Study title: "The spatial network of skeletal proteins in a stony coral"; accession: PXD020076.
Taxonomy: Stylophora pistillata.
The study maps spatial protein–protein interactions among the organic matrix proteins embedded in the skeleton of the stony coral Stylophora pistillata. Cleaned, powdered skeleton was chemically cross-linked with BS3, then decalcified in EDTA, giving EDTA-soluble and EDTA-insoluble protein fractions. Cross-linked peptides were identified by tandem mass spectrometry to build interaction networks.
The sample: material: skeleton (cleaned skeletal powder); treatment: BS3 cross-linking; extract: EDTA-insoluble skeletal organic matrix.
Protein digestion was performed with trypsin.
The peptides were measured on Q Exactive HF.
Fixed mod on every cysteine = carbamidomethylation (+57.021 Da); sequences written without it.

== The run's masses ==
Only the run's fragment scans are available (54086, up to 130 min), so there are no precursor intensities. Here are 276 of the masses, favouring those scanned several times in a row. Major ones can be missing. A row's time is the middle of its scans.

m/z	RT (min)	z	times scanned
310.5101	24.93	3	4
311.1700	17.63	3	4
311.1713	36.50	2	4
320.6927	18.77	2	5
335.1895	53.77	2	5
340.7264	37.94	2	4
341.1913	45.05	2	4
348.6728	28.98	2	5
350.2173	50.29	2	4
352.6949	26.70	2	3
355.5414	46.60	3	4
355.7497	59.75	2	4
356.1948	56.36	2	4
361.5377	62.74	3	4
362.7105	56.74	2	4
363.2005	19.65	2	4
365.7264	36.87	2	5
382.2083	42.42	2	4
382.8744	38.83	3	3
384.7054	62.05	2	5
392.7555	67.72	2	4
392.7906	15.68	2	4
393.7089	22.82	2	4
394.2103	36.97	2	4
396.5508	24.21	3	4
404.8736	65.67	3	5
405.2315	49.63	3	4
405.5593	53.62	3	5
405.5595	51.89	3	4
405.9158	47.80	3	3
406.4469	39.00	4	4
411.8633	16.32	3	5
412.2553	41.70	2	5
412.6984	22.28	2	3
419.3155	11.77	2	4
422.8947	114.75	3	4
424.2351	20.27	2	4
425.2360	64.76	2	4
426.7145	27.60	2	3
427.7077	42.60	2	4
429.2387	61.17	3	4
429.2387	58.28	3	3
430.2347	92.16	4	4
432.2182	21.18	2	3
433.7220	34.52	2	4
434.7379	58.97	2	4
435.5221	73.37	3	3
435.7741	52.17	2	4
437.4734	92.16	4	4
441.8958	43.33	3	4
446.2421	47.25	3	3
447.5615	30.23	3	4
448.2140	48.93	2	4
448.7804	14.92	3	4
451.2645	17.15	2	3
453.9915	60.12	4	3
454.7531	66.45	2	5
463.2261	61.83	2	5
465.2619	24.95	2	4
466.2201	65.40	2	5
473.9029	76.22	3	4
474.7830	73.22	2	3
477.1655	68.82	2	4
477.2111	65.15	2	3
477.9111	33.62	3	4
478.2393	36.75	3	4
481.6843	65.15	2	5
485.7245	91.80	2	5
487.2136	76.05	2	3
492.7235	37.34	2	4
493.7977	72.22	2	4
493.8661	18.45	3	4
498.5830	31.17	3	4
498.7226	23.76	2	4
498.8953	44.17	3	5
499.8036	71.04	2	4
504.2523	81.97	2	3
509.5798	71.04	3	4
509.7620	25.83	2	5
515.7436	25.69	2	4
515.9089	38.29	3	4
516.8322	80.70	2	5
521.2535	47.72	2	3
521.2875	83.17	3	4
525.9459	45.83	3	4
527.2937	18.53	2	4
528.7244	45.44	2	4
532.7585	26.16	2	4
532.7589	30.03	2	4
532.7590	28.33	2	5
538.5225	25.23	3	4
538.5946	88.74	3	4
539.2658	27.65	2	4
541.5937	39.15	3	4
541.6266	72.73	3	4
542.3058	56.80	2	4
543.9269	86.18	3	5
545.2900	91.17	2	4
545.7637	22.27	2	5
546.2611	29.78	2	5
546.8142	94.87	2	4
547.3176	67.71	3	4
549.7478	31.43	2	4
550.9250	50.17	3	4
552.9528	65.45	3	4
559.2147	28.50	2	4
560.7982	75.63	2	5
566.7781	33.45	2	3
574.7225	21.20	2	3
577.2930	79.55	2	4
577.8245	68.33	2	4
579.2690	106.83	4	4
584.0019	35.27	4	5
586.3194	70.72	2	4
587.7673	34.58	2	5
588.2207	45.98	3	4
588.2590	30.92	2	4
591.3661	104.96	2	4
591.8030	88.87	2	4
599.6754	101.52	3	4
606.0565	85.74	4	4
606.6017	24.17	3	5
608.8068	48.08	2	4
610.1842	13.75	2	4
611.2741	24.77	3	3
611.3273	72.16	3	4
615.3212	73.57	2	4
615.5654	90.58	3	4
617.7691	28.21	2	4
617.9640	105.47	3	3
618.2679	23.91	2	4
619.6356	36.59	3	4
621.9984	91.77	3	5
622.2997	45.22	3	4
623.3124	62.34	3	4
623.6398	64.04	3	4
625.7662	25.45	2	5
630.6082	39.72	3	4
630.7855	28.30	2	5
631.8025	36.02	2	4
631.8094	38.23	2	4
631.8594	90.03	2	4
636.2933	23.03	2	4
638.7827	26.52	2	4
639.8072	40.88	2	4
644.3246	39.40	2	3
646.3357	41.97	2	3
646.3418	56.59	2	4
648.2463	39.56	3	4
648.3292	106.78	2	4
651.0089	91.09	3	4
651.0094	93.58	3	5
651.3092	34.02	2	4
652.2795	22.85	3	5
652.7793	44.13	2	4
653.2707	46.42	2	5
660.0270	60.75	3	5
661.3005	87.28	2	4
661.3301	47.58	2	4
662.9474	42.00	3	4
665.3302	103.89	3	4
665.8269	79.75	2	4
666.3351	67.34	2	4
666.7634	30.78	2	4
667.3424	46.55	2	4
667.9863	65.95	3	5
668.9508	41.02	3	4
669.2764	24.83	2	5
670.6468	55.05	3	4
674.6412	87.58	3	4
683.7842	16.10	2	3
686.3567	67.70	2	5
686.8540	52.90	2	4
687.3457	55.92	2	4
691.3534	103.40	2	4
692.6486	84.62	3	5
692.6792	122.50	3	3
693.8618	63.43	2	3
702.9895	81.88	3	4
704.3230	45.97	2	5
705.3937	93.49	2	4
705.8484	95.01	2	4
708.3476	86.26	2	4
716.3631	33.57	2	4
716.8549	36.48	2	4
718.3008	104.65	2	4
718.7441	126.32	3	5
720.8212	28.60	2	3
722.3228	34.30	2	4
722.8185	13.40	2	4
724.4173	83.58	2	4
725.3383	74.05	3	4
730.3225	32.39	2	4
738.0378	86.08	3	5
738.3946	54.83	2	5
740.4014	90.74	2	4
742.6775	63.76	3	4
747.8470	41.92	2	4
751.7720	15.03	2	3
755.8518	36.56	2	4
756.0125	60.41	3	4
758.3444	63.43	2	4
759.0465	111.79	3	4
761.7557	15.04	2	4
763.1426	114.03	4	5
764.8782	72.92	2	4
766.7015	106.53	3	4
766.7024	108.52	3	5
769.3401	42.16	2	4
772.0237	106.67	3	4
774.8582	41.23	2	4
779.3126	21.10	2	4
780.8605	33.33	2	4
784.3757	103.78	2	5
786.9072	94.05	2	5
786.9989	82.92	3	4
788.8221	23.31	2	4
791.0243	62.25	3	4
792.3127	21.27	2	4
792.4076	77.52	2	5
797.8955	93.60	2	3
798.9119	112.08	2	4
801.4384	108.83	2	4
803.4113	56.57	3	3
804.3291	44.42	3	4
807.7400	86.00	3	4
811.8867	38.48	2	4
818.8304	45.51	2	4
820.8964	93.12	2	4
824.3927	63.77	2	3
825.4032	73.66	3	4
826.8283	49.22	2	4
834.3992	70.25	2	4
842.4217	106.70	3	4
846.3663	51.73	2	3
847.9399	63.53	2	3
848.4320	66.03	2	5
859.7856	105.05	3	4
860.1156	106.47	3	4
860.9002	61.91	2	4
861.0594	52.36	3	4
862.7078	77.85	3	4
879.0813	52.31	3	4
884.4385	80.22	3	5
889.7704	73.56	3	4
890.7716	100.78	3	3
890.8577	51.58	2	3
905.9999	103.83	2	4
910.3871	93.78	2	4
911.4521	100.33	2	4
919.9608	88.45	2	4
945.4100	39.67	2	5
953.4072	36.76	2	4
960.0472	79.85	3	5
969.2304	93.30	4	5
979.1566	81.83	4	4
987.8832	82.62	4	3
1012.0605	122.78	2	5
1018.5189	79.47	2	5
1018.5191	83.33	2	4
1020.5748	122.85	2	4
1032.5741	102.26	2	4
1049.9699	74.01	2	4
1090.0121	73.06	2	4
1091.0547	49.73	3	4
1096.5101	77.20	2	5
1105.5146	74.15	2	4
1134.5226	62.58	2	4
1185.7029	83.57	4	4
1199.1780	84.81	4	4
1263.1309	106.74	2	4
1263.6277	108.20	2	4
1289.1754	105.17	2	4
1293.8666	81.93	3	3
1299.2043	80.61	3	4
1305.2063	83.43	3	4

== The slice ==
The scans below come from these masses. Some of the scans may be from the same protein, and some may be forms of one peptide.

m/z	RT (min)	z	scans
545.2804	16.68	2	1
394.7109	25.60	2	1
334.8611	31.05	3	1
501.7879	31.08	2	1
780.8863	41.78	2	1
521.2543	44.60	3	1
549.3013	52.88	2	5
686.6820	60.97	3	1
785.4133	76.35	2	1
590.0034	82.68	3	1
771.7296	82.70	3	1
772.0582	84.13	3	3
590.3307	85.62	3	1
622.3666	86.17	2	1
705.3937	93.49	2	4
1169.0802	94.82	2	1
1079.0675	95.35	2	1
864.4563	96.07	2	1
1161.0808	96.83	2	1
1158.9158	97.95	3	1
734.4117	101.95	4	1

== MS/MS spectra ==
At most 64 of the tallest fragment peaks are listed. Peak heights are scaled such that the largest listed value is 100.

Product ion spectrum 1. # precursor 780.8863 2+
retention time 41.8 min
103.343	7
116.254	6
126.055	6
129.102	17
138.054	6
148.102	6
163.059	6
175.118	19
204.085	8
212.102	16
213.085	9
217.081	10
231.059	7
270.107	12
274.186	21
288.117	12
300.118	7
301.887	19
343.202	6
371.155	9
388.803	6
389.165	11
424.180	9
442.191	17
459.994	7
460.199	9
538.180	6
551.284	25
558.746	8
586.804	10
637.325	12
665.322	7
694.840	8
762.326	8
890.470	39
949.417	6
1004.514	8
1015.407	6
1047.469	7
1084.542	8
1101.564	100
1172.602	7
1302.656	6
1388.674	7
Annotation: 175.118: y1, 212.102: int(PN), 217.081: int(TD), 270.107: b3-H2O, 274.186: y2, 288.117: b3, 371.155: b4-H2O, 389.165: b4, 442.191: b5-H2O, 460.199: b5, 551.284: y9++, 586.804: y10++, 637.325: y11++, 665.322: y5, 694.840: y12++, 890.470: y7, 1004.514: y8, 1084.542: y9-NH3, 1101.564: y9, 1172.602: y10, 1388.674: y12
Best hit: ATDTAPNPKFDEVR, probability 99%
From: a variant or close relative of Protocadherin Fat 4 (FAT4, A0A2B4T2G2)

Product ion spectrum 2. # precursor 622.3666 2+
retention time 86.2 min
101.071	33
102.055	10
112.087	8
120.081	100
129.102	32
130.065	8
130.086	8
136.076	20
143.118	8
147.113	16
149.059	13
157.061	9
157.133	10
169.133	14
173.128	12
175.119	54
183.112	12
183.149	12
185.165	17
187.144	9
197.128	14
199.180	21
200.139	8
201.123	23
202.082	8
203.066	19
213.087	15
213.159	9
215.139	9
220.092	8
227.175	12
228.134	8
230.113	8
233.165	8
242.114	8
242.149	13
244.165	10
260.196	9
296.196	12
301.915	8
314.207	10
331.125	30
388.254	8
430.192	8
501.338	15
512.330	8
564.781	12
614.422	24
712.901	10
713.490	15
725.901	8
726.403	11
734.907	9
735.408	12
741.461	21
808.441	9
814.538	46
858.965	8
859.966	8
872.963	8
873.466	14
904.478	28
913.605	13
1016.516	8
Annotation: 101.071: imm Q, 129.102: y1-H2O, 130.086: y1-NH3, 147.113: y1, 203.066: b2, 260.196: y2, 296.196: int(TVI-H2O), 314.207: int(TVI), 331.125: b3, 388.254: y3, 430.192: b4, 501.338: y4, 512.330: y9-H2O++, 614.422: y5, 713.490: y6, 814.538: y7, 913.605: y8
Best hit: SDQVTVILQIK, probability 99%
From: a variant or close relative of Protocadherin Fat 4 (FAT4, A0A2B4T2G2)

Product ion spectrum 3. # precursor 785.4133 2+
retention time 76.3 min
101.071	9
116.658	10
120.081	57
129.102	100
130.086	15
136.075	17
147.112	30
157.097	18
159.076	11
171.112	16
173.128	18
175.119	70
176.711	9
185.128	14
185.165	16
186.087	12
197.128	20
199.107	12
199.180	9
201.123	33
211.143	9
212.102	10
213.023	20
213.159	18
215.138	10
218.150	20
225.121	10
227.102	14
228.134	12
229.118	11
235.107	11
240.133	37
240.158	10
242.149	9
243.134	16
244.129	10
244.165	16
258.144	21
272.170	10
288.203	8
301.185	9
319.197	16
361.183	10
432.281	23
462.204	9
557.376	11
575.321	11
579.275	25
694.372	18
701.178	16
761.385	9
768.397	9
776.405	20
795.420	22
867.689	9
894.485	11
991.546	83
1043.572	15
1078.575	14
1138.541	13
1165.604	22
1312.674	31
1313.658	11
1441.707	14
Annotation: 120.081: imm F, 129.102: y1-H2O, 130.086: y1-NH3, 147.112: y1, 197.128: int(PV), 201.123: y2-NH3, 215.138: int(LT), 218.150: y2, 229.118: int(DL), 235.107: int(FS), 240.133: b2-H2O, 258.144: b2, 301.185: y3-H2O, 319.197: y3, 432.281: y4, 579.275: b5, 694.372: y6, 776.405: precursor-H2O++, 795.420: y7, 894.485: y8, 991.546: y9, 1078.575: y10, 1138.541: b10, 1165.604: y11, 1312.674: y12, 1441.707: y13
Best hit: KEFSSPVTFDLTAK, probability 99%
From: a variant or close relative of Protocadherin Fat 4 (FAT4, A0A2B4T2G2)

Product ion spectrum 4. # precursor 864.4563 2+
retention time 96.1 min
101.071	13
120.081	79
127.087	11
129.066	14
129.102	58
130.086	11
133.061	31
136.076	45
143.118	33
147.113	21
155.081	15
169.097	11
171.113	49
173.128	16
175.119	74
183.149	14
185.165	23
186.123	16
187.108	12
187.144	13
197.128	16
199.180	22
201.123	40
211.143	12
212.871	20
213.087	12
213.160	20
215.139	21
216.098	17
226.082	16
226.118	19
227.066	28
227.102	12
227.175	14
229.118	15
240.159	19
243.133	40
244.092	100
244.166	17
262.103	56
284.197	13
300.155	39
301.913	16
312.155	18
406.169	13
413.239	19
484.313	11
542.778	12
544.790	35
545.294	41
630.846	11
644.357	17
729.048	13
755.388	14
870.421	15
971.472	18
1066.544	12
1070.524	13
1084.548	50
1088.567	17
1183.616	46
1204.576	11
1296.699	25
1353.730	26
Annotation: 133.061: y1, 211.143: b2-NH3, 244.092: y2-H2O, 262.103: y2, 284.197: int(LGL), 300.155: int(GLE), 312.155: int(PVD), 413.239: int(LGLE), 542.778: b10++, 545.294: y5, 644.357: y6, 755.388: b7, 870.421: b8, 971.472: b9, 1066.544: b10-H2O, 1084.548: b10, 1183.616: b11, 1296.699: b12, 1353.730: b13
Best hit: VKEDSPVDTIVLGLEN, probability 99%
From: Protocadherin Fat 4 (FAT4, A0A2B4T2G2)

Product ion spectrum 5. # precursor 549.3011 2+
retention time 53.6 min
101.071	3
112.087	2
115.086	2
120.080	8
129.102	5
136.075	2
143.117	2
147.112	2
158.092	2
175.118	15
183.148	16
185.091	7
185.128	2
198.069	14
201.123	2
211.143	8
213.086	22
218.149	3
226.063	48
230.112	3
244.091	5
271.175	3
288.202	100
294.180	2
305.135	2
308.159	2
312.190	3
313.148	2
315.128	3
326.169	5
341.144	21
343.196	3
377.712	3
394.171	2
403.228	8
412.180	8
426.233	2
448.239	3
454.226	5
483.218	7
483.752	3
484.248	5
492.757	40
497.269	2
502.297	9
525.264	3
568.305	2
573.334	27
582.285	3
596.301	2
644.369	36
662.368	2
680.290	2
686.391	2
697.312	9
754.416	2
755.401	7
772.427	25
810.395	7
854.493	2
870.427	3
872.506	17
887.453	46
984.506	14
Annotation: 101.071: imm Q, 112.087: imm R-NH3, 158.092: y1-NH3, 175.118: y1, 183.148: a2, 185.091: int(PN[Deamidated]-CO), 211.143: b2, 213.086: int(PN[Deamidated]), 244.091: int(N[Deamidated]Q), 271.175: y2-NH3, 288.202: y2, 308.159: b3-H2O, 315.128: int(N[Deamidated]QA), 326.169: b3, 341.144: int(PN[Deamidated]Q), 377.712: y7-H2O++, 403.228: y3, 412.180: int(PN[Deamidated]QA), 426.233: a4, 454.226: b4, 483.218: int(PN[Deamidated]QAA), 483.752: y9-H2O++, 484.248: y9-NH3++, 492.757: y9++, 497.269: a5, 502.297: y4, 525.264: b5, 568.305: a6, 573.334: y5, 582.285: int(PN[Deamidated]QAAV), 596.301: b6, 644.369: y6, 754.416: y7-H2O, 755.401: y7-NH3, 772.427: y7, 810.395: b8, 870.427: y8-NH3, 887.453: y8, 984.506: y9
Best hit: LPN[Deamidated]QAAVDLR, probability 99%
From: a variant or close relative of Protocadherin Fat 4 (FAT4, A0A2B4T2G2)

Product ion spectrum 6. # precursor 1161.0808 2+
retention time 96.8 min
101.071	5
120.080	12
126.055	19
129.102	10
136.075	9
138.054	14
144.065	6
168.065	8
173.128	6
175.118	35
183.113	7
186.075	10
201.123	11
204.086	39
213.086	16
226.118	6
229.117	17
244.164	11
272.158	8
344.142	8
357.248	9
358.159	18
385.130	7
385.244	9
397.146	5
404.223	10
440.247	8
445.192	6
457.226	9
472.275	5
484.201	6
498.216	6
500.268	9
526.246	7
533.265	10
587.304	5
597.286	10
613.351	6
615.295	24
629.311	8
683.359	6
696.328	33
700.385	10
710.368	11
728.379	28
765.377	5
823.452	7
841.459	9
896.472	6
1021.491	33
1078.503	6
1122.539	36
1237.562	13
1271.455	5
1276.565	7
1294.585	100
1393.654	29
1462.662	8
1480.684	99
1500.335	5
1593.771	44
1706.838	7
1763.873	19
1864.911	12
Annotation: 101.071: imm Q, 136.075: imm Y, 175.118: y1, 201.123: a2, 229.117: b2, 272.158: int(TGL), 344.142: int(DEV), 358.159: b3, 385.244: int(TGLI), 404.223: y3, 445.192: int(DEVT), 457.226: b4, 533.265: y4, 587.304: a6, 597.286: b6-H2O, 615.295: b6, 696.328: y5, 700.385: a7, 710.368: b7-H2O, 728.379: b7, 823.452: b8-H2O, 841.459: b8, 1021.491: y8, 1122.539: y9, 1237.562: y10, 1276.565: y11-H2O, 1294.585: y11, 1393.654: y12, 1462.662: y13-H2O, 1480.684: y13, 1593.771: y14, 1706.838: y15, 1763.873: y16, 1864.911: y17
Best hit: IDEVTGLISVGDTPLDYETQR, probability 99%
From: a variant or close relative of Protocadherin Fat 4 (FAT4, A0A2B4T2G2)

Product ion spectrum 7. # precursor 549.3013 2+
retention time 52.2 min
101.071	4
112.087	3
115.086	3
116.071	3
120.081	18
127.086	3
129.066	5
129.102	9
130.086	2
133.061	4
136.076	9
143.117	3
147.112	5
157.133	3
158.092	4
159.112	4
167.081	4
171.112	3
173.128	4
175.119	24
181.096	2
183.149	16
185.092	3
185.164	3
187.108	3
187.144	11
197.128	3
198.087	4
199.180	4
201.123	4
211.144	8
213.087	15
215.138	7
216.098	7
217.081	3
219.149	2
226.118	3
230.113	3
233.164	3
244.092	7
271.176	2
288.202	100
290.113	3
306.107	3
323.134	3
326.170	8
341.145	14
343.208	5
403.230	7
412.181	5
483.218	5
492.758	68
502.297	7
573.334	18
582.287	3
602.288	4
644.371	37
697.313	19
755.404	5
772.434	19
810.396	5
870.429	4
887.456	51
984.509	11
The same precursor as scan 5. The peaks in common include that scan's y3, y4, y5, y6, y7, y8, y9 and y9++.
Annotation: 101.071: imm Q, 112.087: imm R-NH3, 143.117: int(AV-CO), 158.092: y1-NH3, 171.112: int(AV), 175.119: y1, 183.149: a2, 185.092: int(PN[Deamidated]-CO), 211.144: b2, 213.087: int(PN[Deamidated]), 216.098: int(N[Deamidated]Q-CO), 244.092: int(N[Deamidated]Q), 271.176: y2-NH3, 288.202: y2, 326.170: b3, 341.145: int(PN[Deamidated]Q), 403.230: y3, 412.181: int(PN[Deamidated]QA), 483.218: int(PN[Deamidated]QAA), 492.758: y9++, 502.297: y4, 573.334: y5, 582.287: int(PN[Deamidated]QAAV), 644.371: y6, 755.404: y7-NH3, 772.434: y7, 810.396: b8, 870.429: y8-NH3, 887.456: y8, 984.509: y9
Best hit: LPN[Deamidated]QAAVDLR, probability 99%
From: a variant or close relative of Protocadherin Fat 4 (FAT4, A0A2B4T2G2)

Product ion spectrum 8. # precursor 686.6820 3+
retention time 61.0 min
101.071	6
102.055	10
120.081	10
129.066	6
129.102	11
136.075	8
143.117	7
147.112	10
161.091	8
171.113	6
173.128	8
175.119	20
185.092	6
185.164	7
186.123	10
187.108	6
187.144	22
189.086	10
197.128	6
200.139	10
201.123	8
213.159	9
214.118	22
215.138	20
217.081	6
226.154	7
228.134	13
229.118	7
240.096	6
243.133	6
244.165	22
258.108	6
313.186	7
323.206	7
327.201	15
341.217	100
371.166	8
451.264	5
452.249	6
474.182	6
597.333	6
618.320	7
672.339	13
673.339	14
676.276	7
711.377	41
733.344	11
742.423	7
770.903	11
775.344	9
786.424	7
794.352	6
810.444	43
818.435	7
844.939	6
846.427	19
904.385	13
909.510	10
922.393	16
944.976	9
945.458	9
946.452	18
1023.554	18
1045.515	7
Annotation: 101.071: imm Q, 102.055: imm E, 129.102: y1-H2O, 147.112: y1, 161.091: a2, 171.113: y3++, 173.128: int(TV-CO), 186.123: int(NV-CO), 189.086: b2, 200.139: int(IN-CO), 201.123: int(TV), 214.118: int(NV), 215.138: int(EI-CO), 217.081: int(SE), 226.154: y2-H2O, 228.134: int(IN), 229.118: int(VE), 243.133: int(EI), 244.165: y2, 258.108: b3-H2O, 313.186: int(NVV), 323.206: y3-H2O, 327.201: int(INV), 341.217: y3, 371.166: int(NQQ), 451.264: y4-H2O, 452.249: y4-NH3, 474.182: b5-H2O, 597.333: y5, 676.276: b7-H2O, 711.377: y6, 775.344: b8-H2O, 810.444: y7, 904.385: b9-H2O, 909.510: y8, 922.393: b9, 1023.554: y9
Best hit: TSSSETTVEINVVNQQPPK, probability 99%
From: a variant or close relative of Protocadherin Fat 4 (FAT4, A0A2B4T2G2)

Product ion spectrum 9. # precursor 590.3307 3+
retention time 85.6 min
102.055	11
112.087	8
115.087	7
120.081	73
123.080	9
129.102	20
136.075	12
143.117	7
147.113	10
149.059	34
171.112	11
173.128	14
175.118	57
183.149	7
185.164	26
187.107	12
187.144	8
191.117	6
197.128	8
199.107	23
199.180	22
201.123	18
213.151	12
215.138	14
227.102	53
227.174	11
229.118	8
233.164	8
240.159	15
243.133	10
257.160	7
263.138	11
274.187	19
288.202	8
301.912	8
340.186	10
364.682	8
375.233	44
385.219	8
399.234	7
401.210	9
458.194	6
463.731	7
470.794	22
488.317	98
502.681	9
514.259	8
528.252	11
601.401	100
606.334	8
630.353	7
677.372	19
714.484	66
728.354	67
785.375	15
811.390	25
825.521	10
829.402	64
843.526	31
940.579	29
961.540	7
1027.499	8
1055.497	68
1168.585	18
Annotation: 102.055: imm E, 112.087: imm R-NH3, 171.112: int(TP-CO), 173.128: int(TV-CO), 175.118: y1, 191.117: b3-H2O++, 199.107: int(TP), 199.180: int(II-CO), 201.123: int(TV), 215.138: a2, 227.102: int(PE), 227.174: int(II), 243.133: b2, 257.160: y2-NH3, 274.187: y2, 340.186: int(PEI), 364.682: b6++, 375.233: y3, 399.234: b3, 463.731: b8++, 470.794: y8++, 488.317: y4, 514.259: b4, 528.252: b9++, 601.401: y5, 714.484: y6, 728.354: b6, 811.390: b7-H2O, 825.521: y7-H2O, 829.402: b7, 843.526: y7, 940.579: y8, 1027.499: a9, 1055.497: b9, 1168.585: b10
Best hit: IERDVN[Deamidated]TPEIILTVR, probability 98%
From: Protocadherin Fat 4 (FAT4, A0A2B4T2G2)

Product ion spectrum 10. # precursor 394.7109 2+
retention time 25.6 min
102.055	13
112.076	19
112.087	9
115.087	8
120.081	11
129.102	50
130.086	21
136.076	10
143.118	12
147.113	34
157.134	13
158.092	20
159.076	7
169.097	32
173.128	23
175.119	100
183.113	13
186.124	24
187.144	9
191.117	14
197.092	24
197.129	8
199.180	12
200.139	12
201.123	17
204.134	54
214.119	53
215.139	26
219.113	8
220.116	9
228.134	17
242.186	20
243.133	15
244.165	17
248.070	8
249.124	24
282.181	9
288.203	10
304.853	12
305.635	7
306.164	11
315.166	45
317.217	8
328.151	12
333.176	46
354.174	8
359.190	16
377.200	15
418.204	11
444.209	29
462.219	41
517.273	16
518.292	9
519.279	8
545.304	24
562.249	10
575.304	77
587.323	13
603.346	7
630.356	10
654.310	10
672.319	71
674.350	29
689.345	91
Annotation: 102.055: imm E, 129.102: y1-H2O, 130.086: y1-NH3, 147.113: y1, 186.124: a2, 197.092: b2-NH3, 200.139: int(NL-CO), 204.134: y2, 214.119: b2, 215.139: int(LE-CO), 228.134: int(NL), 243.133: int(LE), 315.166: y3-H2O, 333.176: y3, 444.209: y4-H2O, 462.219: y4, 575.304: y5, 672.319: y6-NH3, 689.345: y6
Best hit: VNLEEGK, probability 99%
From: Protocadherin Fat 4 (FAT4, A0A2B4T2G2)

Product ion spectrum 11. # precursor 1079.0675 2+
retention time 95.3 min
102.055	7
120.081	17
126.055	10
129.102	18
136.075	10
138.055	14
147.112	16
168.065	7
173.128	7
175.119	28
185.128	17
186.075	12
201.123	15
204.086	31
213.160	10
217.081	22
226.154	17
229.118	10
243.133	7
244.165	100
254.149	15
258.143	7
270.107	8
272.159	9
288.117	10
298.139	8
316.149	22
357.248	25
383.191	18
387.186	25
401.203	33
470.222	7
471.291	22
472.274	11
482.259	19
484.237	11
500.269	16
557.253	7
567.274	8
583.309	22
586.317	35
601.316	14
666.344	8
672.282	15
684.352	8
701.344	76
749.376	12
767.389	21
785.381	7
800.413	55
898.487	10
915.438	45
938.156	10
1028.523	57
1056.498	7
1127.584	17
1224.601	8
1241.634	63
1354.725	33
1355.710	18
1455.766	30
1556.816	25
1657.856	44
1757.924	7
Annotation: 102.055: imm E, 129.102: y1-H2O, 147.112: y1, 173.128: int(VT-CO), 185.128: b2, 201.123: int(VT), 213.160: int(VL), 217.081: int(SE), 226.154: y2-H2O, 229.118: int(EV), 244.165: y2, 254.149: b3-H2O, 270.107: int(ASE-H2O), 272.159: b3, 288.117: int(ASE), 298.139: int(SEV-H2O), 316.149: int(SEV), 383.191: b4-H2O, 387.186: int(ASEV), 401.203: b4, 472.274: y4, 482.259: b5-H2O, 500.269: b5, 583.309: b6-H2O, 601.316: b6, 684.352: b7-H2O, 701.344: y6, 800.413: y7, 898.487: b9-H2O, 915.438: y8, 1028.523: y9, 1127.584: y10, 1224.601: y11-NH3, 1241.634: y11, 1354.725: y12, 1455.766: y13, 1556.816: y14, 1657.856: y15
Best hit: LASEVTTTINVLDVNDVT[Formyl]PK, probability 85% or none of these, probability 15%
From: a variant or close relative of Protocadherin Fat 4 (FAT4, A0A2B4T2G2)

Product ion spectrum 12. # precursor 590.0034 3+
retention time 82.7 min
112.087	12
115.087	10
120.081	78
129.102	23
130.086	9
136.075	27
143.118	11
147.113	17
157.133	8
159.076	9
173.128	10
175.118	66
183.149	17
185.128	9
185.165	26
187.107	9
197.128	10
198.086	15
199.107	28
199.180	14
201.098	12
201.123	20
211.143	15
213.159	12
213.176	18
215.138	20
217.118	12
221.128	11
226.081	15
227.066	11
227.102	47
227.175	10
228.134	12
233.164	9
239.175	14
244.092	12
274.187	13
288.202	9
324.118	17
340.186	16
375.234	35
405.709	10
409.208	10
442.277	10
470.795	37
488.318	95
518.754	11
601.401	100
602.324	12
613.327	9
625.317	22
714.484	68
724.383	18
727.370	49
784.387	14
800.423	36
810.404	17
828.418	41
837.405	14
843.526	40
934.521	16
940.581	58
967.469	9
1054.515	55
Against scan 9, this peptide measures about 0.98 Da lighter. The peaks in common include that scan's y2, y3, y4, y5, y6, y7, y8 and y8++. Shifted by that mass: that scan's b6 to 727.370, b7 to 828.418, b9 to 1054.515.
Annotation: 112.087: imm R-NH3, 173.128: int(TV-CO), 175.118: y1, 199.107: int(TP), 199.180: int(II-CO), 201.123: int(TV), 215.138: a2, 227.102: int(PE), 227.175: int(II), 274.187: y2, 340.186: int(PEI), 375.234: y3, 405.709: b7-H2O++, 470.795: y8++, 488.318: y4, 518.754: b9-H2O++, 601.401: y5, 613.327: b5, 714.484: y6, 727.370: b6, 800.423: a7, 810.404: b7-H2O, 828.418: b7, 843.526: y7, 940.581: y8, 1054.515: b9
Best hit: IERDVNTPEIILTVR, probability 99%
From: Protocadherin Fat 4 (FAT4, A0A2B4T2G2)

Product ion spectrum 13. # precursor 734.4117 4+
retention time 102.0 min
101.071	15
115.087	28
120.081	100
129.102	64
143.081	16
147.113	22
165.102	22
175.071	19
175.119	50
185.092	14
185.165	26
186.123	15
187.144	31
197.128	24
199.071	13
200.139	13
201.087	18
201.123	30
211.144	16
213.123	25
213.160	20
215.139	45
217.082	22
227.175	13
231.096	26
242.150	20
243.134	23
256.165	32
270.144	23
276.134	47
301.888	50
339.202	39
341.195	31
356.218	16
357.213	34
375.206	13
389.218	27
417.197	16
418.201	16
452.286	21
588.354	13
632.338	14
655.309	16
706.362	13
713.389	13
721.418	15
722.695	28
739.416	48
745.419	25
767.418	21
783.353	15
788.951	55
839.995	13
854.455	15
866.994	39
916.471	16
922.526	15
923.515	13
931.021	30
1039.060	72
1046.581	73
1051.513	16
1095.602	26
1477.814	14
Annotation: 101.071: imm Q, 115.087: a2, 120.081: imm F, 129.102: y1-H2O, 143.081: b2, 147.113: y1, 186.123: int(GK), 187.144: int(LT-CO), 197.128: int(LT-H2O), 199.071: int(SE-H2O), 201.123: int(IS), 211.144: int(PI), 215.139: int(LT), 217.082: int(SE), 242.150: int(QI), 243.134: int(EI), 256.165: b3, 276.134: int(FQ), 339.202: b4-H2O, 357.213: b4, 389.218: int(LFQ), 452.286: b5-H2O, 721.418: y6, 739.416: y13++, 745.419: b7, 788.951: y14++, 866.994: y16++, 931.021: y17++, 1039.060: y19++, 1046.581: y9, 1095.602: y20++, 1477.814: y13
Best hit: AALTLFQISEQGVVTTTKPIDFEIGKK, probability 90%
From: Protocadherin Fat 4 (FAT4, A0A2B4T2G2)

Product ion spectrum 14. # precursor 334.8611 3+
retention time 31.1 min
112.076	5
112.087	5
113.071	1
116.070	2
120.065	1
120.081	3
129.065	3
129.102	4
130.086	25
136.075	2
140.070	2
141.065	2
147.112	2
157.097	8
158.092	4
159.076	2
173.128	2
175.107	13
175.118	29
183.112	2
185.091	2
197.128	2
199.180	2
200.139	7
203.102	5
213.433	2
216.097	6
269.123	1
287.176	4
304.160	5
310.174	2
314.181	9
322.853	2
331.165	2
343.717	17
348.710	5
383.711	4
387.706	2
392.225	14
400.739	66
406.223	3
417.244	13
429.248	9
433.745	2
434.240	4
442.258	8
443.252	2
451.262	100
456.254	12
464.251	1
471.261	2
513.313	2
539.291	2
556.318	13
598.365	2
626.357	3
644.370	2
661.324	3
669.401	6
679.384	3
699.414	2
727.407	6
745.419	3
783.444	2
Annotation: 112.087: imm R-NH3, 158.092: y1-NH3, 175.107: a2, 175.118: y1, 185.091: b2-H2O, 203.102: b2, 216.097: int(TN), 287.176: y4++, 304.160: y2, 343.717: y5++, 392.225: y6-NH3++, 400.739: y6++, 417.244: y3, 442.258: y7-H2O++, 451.262: y7++, 556.318: y4-NH3, 669.401: y5-NH3, 699.414: b6, 783.444: y6-NH3
Best hit: TTNIRIER, probability 99%
From: Protocadherin Fat 4 (FAT4, A0A2B4T2G2)

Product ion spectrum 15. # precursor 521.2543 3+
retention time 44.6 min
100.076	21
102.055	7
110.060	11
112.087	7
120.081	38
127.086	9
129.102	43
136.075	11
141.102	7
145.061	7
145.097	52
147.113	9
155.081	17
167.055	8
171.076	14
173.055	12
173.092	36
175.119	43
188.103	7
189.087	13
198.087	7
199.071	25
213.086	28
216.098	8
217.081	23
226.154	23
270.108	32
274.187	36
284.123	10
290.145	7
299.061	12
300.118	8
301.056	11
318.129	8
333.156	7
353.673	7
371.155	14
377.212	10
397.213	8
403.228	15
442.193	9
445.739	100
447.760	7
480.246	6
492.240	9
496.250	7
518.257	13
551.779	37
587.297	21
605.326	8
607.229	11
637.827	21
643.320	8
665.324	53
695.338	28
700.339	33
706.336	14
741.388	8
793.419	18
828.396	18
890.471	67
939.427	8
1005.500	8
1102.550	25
Relative to scan 1, this peptide measures about 0.98 Da heavier. Shared peaks include scan 1's y1, y2, y5 and y7. Shifted by that mass, divided by the ion's charge: that scan's y8 to 1005.500, y9 to 1102.550, y9++ to 551.779, y10++ to 587.297, y11++ to 637.827.
Annotation: 102.055: imm E, 112.087: imm R-NH3, 120.081: imm F, 145.097: a2, 155.081: b2-H2O, 173.092: b2, 175.119: y1, 189.087: int(TD-CO), 199.071: int(TD-H2O), 213.086: int(PN[Deamidated]), 217.081: int(TD), 226.154: int(PK), 270.108: b3-H2O, 274.187: y2, 284.123: int(APN[Deamidated]), 300.118: int(TDT-H2O), 318.129: int(TDT), 371.155: b4-H2O, 397.213: y6++, 403.228: y3, 442.193: b5-H2O, 445.739: y7++, 518.257: y4, 551.779: y9++, 587.297: y10++, 637.827: y11++, 665.324: y5, 695.338: y12++, 793.419: y6, 890.471: y7, 1005.500: y8, 1102.550: y9
Best hit: ATDTAPN[Deamidated]PKFDEVR, probability 99%
From: a variant or close relative of Protocadherin Fat 4 (FAT4, A0A2B4T2G2)

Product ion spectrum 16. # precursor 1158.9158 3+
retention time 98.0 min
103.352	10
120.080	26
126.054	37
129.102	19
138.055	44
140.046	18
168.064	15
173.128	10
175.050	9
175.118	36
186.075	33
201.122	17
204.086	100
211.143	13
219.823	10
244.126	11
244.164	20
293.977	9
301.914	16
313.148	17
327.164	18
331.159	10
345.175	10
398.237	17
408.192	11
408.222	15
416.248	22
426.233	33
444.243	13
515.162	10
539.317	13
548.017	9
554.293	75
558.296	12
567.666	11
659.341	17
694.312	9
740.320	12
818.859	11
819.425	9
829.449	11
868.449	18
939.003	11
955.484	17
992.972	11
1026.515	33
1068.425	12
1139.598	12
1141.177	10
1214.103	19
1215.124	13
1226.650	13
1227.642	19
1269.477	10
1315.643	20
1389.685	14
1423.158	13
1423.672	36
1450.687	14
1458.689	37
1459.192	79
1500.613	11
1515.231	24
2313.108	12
Annotation: 120.080: imm F, 129.102: a2, 244.126: b3, 313.148: b4-H2O, 331.159: b4, 345.175: int(GSSI), 416.248: a5, 426.233: b5-H2O, 444.243: b5, 539.317: b6-H2O, 554.293: y4, 868.449: y8, 955.484: y9, 992.972: b20++, 1026.515: y10, 1139.598: y11, 1214.103: y23++, 1226.650: y12, 1389.685: y13, 1423.158: y27++, 1423.672: y27++ iso1, 1458.689: y28++, 1459.192: y28++ iso1, 1515.231: y29++
Best hit: VGSSIIATDSDGSQRPEGQVVYSIASGSGLPYFK picked at isotope +2, probability 90%
From: a variant or close relative of Protocadherin Fat 4 (FAT4, A0A2B4T2G2)

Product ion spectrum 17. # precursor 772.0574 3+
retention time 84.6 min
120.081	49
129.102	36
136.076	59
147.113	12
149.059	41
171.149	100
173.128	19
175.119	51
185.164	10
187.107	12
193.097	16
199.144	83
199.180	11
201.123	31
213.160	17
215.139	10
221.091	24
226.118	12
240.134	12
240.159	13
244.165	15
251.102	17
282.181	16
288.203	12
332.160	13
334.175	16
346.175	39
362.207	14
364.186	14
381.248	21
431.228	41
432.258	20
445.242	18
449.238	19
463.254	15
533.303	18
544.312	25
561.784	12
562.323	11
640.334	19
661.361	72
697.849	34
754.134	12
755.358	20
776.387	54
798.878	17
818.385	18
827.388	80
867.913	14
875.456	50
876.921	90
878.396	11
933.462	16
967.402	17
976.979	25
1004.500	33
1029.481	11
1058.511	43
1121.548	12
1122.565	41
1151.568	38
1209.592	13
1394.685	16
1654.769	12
Annotation: 120.081: imm F, 136.076: imm Y, 171.149: a2, 173.128: int(SL-CO), 175.119: y1, 185.164: int(LV-CO), 199.144: b2, 201.123: int(SL), 213.160: int(LV), 251.102: int(YS), 288.203: y2, 346.175: int(YSL-H2O), 362.207: b3, 364.186: int(YSL), 431.228: b4-H2O, 432.258: y4, 449.238: b4, 463.254: int(VYSL), 533.303: y5, 544.312: b5-H2O, 562.323: b5, 640.334: y12++, 661.361: y7, 697.849: y13++, 755.358: y14++, 776.387: y8, 798.878: y15++, 867.913: y17-H2O++, 875.456: y9, 876.921: y17++, 933.462: y18++, 976.979: y19++, 1004.500: y10, 1058.511: y20++, 1151.568: y11, 1394.685: y13
Best hit: VVYSLVGSN[Deamidated]DKFEVDGATGSIR, probability 99%
From: a variant or close relative of Protocadherin Fat 4 (FAT4, A0A2B4T2G2)

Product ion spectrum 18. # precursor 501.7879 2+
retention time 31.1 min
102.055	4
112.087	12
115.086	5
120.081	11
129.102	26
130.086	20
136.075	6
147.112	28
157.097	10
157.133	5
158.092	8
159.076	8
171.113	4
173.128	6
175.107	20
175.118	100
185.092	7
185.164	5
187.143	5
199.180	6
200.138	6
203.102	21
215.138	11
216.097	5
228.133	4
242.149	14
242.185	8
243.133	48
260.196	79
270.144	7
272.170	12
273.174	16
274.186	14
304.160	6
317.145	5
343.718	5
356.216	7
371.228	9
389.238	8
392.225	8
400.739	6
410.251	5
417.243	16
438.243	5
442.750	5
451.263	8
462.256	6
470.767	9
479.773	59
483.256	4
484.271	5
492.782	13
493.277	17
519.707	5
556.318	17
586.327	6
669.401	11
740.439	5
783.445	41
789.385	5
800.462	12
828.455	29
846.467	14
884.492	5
The same neutral mass as scan 14, at another charge and at about the same time. Recurring here: scan 14's b2, y1, y2, y3, y5++, y6++ and y7++.
Annotation: 102.055: imm E, 112.087: imm R-NH3, 158.092: y1-NH3, 175.107: a2, 175.118: y1, 185.092: b2-H2O, 200.138: int(NI-CO), 203.102: b2, 215.138: int(IE-CO), 216.097: int(TN), 228.133: int(NI), 243.133: int(IE), 304.160: y2, 317.145: b3, 343.718: y5++, 392.225: y6-NH3++, 400.739: y6++, 417.243: y3, 442.750: y7-NH3++, 451.263: y7++, 492.782: precursor-H2O++, 493.277: precursor-NH3++, 556.318: y4-NH3, 586.327: b5, 669.401: y5-NH3, 783.445: y6-NH3, 800.462: a7, 828.455: b7, 884.492: y7-NH3
Best hit: TTNIRIER, probability 98%
From: Protocadherin Fat 4 (FAT4, A0A2B4T2G2)

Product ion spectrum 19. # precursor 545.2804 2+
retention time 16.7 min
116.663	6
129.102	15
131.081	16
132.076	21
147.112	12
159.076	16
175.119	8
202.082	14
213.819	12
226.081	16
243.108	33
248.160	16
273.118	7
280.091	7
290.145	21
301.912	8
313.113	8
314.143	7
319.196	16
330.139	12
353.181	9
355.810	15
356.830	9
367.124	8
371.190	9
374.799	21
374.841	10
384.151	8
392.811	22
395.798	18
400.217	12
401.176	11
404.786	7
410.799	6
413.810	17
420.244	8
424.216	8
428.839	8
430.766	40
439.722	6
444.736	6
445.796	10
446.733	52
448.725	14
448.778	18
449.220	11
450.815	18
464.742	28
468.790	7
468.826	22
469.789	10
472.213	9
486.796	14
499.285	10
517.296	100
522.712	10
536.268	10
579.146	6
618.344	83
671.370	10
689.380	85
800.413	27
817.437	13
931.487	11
Annotation: 129.102: y1-H2O, 131.081: a2, 147.112: y1, 159.076: b2, 202.082: int(SN), 243.108: int(NQ), 248.160: y2, 273.118: b3, 314.143: int(NQA), 319.196: y3, 330.139: int(SNQ), 371.190: int(ATPT), 384.151: b4-NH3, 400.217: y8-H2O++, 401.176: b4, 420.244: y4, 472.213: b5, 499.285: y5-H2O, 517.296: y5, 536.268: precursor-H2O++, 618.344: y6, 671.370: y7-H2O, 689.380: y7, 800.413: y8-NH3, 817.437: y8, 931.487: y9
Best hit: ASNQATPTATK, probability 99%
From: a variant or close relative of Protocadherin Fat 4 (FAT4, A0A2B4T2G2)

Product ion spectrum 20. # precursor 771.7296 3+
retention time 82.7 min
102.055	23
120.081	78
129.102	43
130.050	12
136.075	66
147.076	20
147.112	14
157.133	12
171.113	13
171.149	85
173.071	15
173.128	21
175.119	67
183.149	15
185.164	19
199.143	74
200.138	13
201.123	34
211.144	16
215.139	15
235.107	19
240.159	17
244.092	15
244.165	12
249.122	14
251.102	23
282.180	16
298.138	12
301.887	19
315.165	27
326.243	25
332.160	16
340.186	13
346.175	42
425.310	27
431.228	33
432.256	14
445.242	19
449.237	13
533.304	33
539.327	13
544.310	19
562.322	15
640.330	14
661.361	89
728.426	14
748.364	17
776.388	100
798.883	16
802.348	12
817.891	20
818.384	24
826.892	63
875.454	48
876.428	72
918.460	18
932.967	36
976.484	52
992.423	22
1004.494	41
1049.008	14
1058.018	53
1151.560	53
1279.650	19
Relative to scan 17, this peptide measures about 0.98 Da lighter. Recurring here: that scan's y4, y5, y7, y8, y9, y10, y11 and y12++. Moved by the same mass, divided by the ion's charge: that scan's y17++ to 876.428, y18++ to 932.967, y19++ to 976.484, y20++ to 1058.018.
Annotation: 102.055: imm E, 120.081: imm F, 136.075: imm Y, 171.149: a2, 173.128: int(SL-CO), 175.119: y1, 199.143: b2, 201.123: int(SL), 244.092: int(DGA), 251.102: int(YS), 431.228: b4-H2O, 432.256: y4, 449.237: b4, 533.304: y5, 544.310: b5-H2O, 562.322: b5, 640.330: y12++, 661.361: y7, 776.388: y8, 818.384: b15-NH3++, 826.892: y16++, 875.454: y9, 876.428: y17++, 932.967: y18++, 976.484: y19++, 1004.494: y10, 1049.008: y20-H2O++, 1058.018: y20++, 1151.560: y11, 1279.650: y12
Best hit: VVYSLVGSNDKFEVDGATGSIR, probability 99%
From: a variant or close relative of Protocadherin Fat 4 (FAT4, A0A2B4T2G2)

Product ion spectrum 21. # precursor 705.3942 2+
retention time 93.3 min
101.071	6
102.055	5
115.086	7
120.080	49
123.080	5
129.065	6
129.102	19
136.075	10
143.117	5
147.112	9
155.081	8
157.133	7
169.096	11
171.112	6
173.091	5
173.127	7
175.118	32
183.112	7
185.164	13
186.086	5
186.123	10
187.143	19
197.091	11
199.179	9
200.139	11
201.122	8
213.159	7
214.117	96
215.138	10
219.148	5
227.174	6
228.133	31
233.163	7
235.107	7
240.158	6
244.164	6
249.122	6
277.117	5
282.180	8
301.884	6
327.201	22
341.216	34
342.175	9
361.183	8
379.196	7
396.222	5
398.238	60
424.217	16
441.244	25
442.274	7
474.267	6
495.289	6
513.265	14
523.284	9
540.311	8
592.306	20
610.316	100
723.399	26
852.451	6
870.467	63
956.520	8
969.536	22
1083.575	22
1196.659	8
Annotation: 120.080: imm F, 129.102: y1-H2O, 147.112: y1, 155.081: int(GP), 186.123: a2, 197.091: b2-NH3, 200.139: int(NL-CO), 214.117: b2, 228.133: int(NL), 244.164: y2, 327.201: b3, 341.216: y3, 342.175: int(NLN), 361.183: int(NVF), 398.238: y4, 424.217: b4-NH3, 441.244: b4, 474.267: int(LNVF), 513.265: y5, 523.284: b5-NH3, 540.311: b5, 592.306: y6-H2O, 610.316: y6, 723.399: y7, 852.451: y8-H2O, 870.467: y8, 969.536: y9, 1083.575: y10, 1196.659: y11
Best hit: VNLNVFLPDGPPK, probability 99%
From: a variant or close relative of Protocadherin Fat 4 (FAT4, A0A2B4T2G2)

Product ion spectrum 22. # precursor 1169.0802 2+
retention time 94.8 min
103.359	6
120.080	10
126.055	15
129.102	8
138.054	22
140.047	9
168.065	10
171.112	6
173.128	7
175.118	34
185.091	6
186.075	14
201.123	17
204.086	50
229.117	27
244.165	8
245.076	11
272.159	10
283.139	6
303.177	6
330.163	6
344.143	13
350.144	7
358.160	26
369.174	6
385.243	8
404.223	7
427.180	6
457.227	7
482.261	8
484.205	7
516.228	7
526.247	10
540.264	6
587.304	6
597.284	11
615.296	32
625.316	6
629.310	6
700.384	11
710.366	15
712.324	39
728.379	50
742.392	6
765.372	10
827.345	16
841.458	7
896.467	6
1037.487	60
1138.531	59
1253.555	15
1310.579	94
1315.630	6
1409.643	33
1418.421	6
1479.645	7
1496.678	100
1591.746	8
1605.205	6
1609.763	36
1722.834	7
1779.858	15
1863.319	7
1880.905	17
Annotation: none made
Best hit: no peptide assigned

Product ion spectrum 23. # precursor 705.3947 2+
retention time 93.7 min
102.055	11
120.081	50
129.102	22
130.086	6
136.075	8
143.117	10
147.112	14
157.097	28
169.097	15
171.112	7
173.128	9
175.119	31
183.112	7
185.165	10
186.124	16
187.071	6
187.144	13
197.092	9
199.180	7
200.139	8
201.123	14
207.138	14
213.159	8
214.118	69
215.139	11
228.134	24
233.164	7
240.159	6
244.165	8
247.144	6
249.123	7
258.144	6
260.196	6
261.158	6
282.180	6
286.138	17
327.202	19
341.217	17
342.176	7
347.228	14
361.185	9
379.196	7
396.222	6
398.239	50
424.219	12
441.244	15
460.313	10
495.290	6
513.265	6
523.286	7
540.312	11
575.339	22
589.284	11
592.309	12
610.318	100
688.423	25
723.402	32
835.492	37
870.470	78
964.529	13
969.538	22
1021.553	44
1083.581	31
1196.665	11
The same precursor as scan 21 and at about the same time. Shared peaks include that scan's y4, y5, y6, y7, y8, y9, y10 and y11.
Annotation: 120.081: imm F, 129.102: y1-H2O, 130.086: y1-NH3, 147.112: y1, 186.124: a2, 197.092: b2-NH3, 200.139: int(NL-CO), 214.118: b2, 228.134: int(NL), 233.164: int(FL-CO), 244.165: y2, 247.144: int(VF), 261.158: int(FL), 327.202: b3, 341.217: y3, 342.176: int(NLN), 361.185: int(NVF), 398.239: y4, 424.219: b4-NH3, 441.244: b4, 513.265: y5, 523.286: b5-NH3, 540.312: b5, 592.309: y6-H2O, 610.318: y6, 723.402: y7, 870.470: y8, 969.538: y9, 1083.581: y10, 1196.665: y11
Best hit: VNLNVFLPDGPPK, probability 99%
From: a variant or close relative of Protocadherin Fat 4 (FAT4, A0A2B4T2G2)

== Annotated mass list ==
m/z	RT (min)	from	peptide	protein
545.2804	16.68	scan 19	ASNQATPTATK	a variant or close relative of FAT4
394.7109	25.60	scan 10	VNLEEGK	FAT4
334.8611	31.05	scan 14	TTNIRIER	FAT4
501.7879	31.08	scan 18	TTNIRIER	FAT4
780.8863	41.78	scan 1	ATDTAPNPKFDEVR	a variant or close relative of FAT4
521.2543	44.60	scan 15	ATDTAPN[Deamidated]PKFDEVR	a variant or close relative of FAT4
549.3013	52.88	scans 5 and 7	LPN[Deamidated]QAAVDLR	a variant or close relative of FAT4
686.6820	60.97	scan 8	TSSSETTVEINVVNQQPPK	a variant or close relative of FAT4
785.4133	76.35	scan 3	KEFSSPVTFDLTAK	a variant or close relative of FAT4
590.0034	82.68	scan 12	IERDVNTPEIILTVR	FAT4
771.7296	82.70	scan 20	VVYSLVGSNDKFEVDGATGSIR	a variant or close relative of FAT4
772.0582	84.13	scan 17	VVYSLVGSN[Deamidated]DKFEVDGATGSIR	a variant or close relative of FAT4
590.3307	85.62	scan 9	IERDVN[Deamidated]TPEIILTVR	FAT4
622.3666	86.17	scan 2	SDQVTVILQIK	a variant or close relative of FAT4
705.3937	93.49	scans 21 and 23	VNLNVFLPDGPPK	a variant or close relative of FAT4
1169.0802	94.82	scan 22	unknown	-
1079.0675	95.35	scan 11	LASEVTTTINVLDVNDVT[Formyl]PK	a variant or close relative of FAT4
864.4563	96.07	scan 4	VKEDSPVDTIVLGLEN	FAT4
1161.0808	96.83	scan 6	IDEVTGLISVGDTPLDYETQR	a variant or close relative of FAT4
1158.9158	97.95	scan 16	VGSSIIATDSDGSQRPEGQVVYSIASGSGLPYFK picked at isotope +2	a variant or close relative of FAT4
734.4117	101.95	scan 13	AALTLFQISEQGVVTTTKPIDFEIGKK	FAT4

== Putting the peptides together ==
- Scans 1, 2, 3, 4, 5, 6, 7, 8, 9, 10, 11, 12, 13, 14, 15, 16, 17, 18, 19, 20, 21 and 23: 16 peptides of Protocadherin Fat 4 (FAT4, A0A2B4T2G2) or of its close relatives.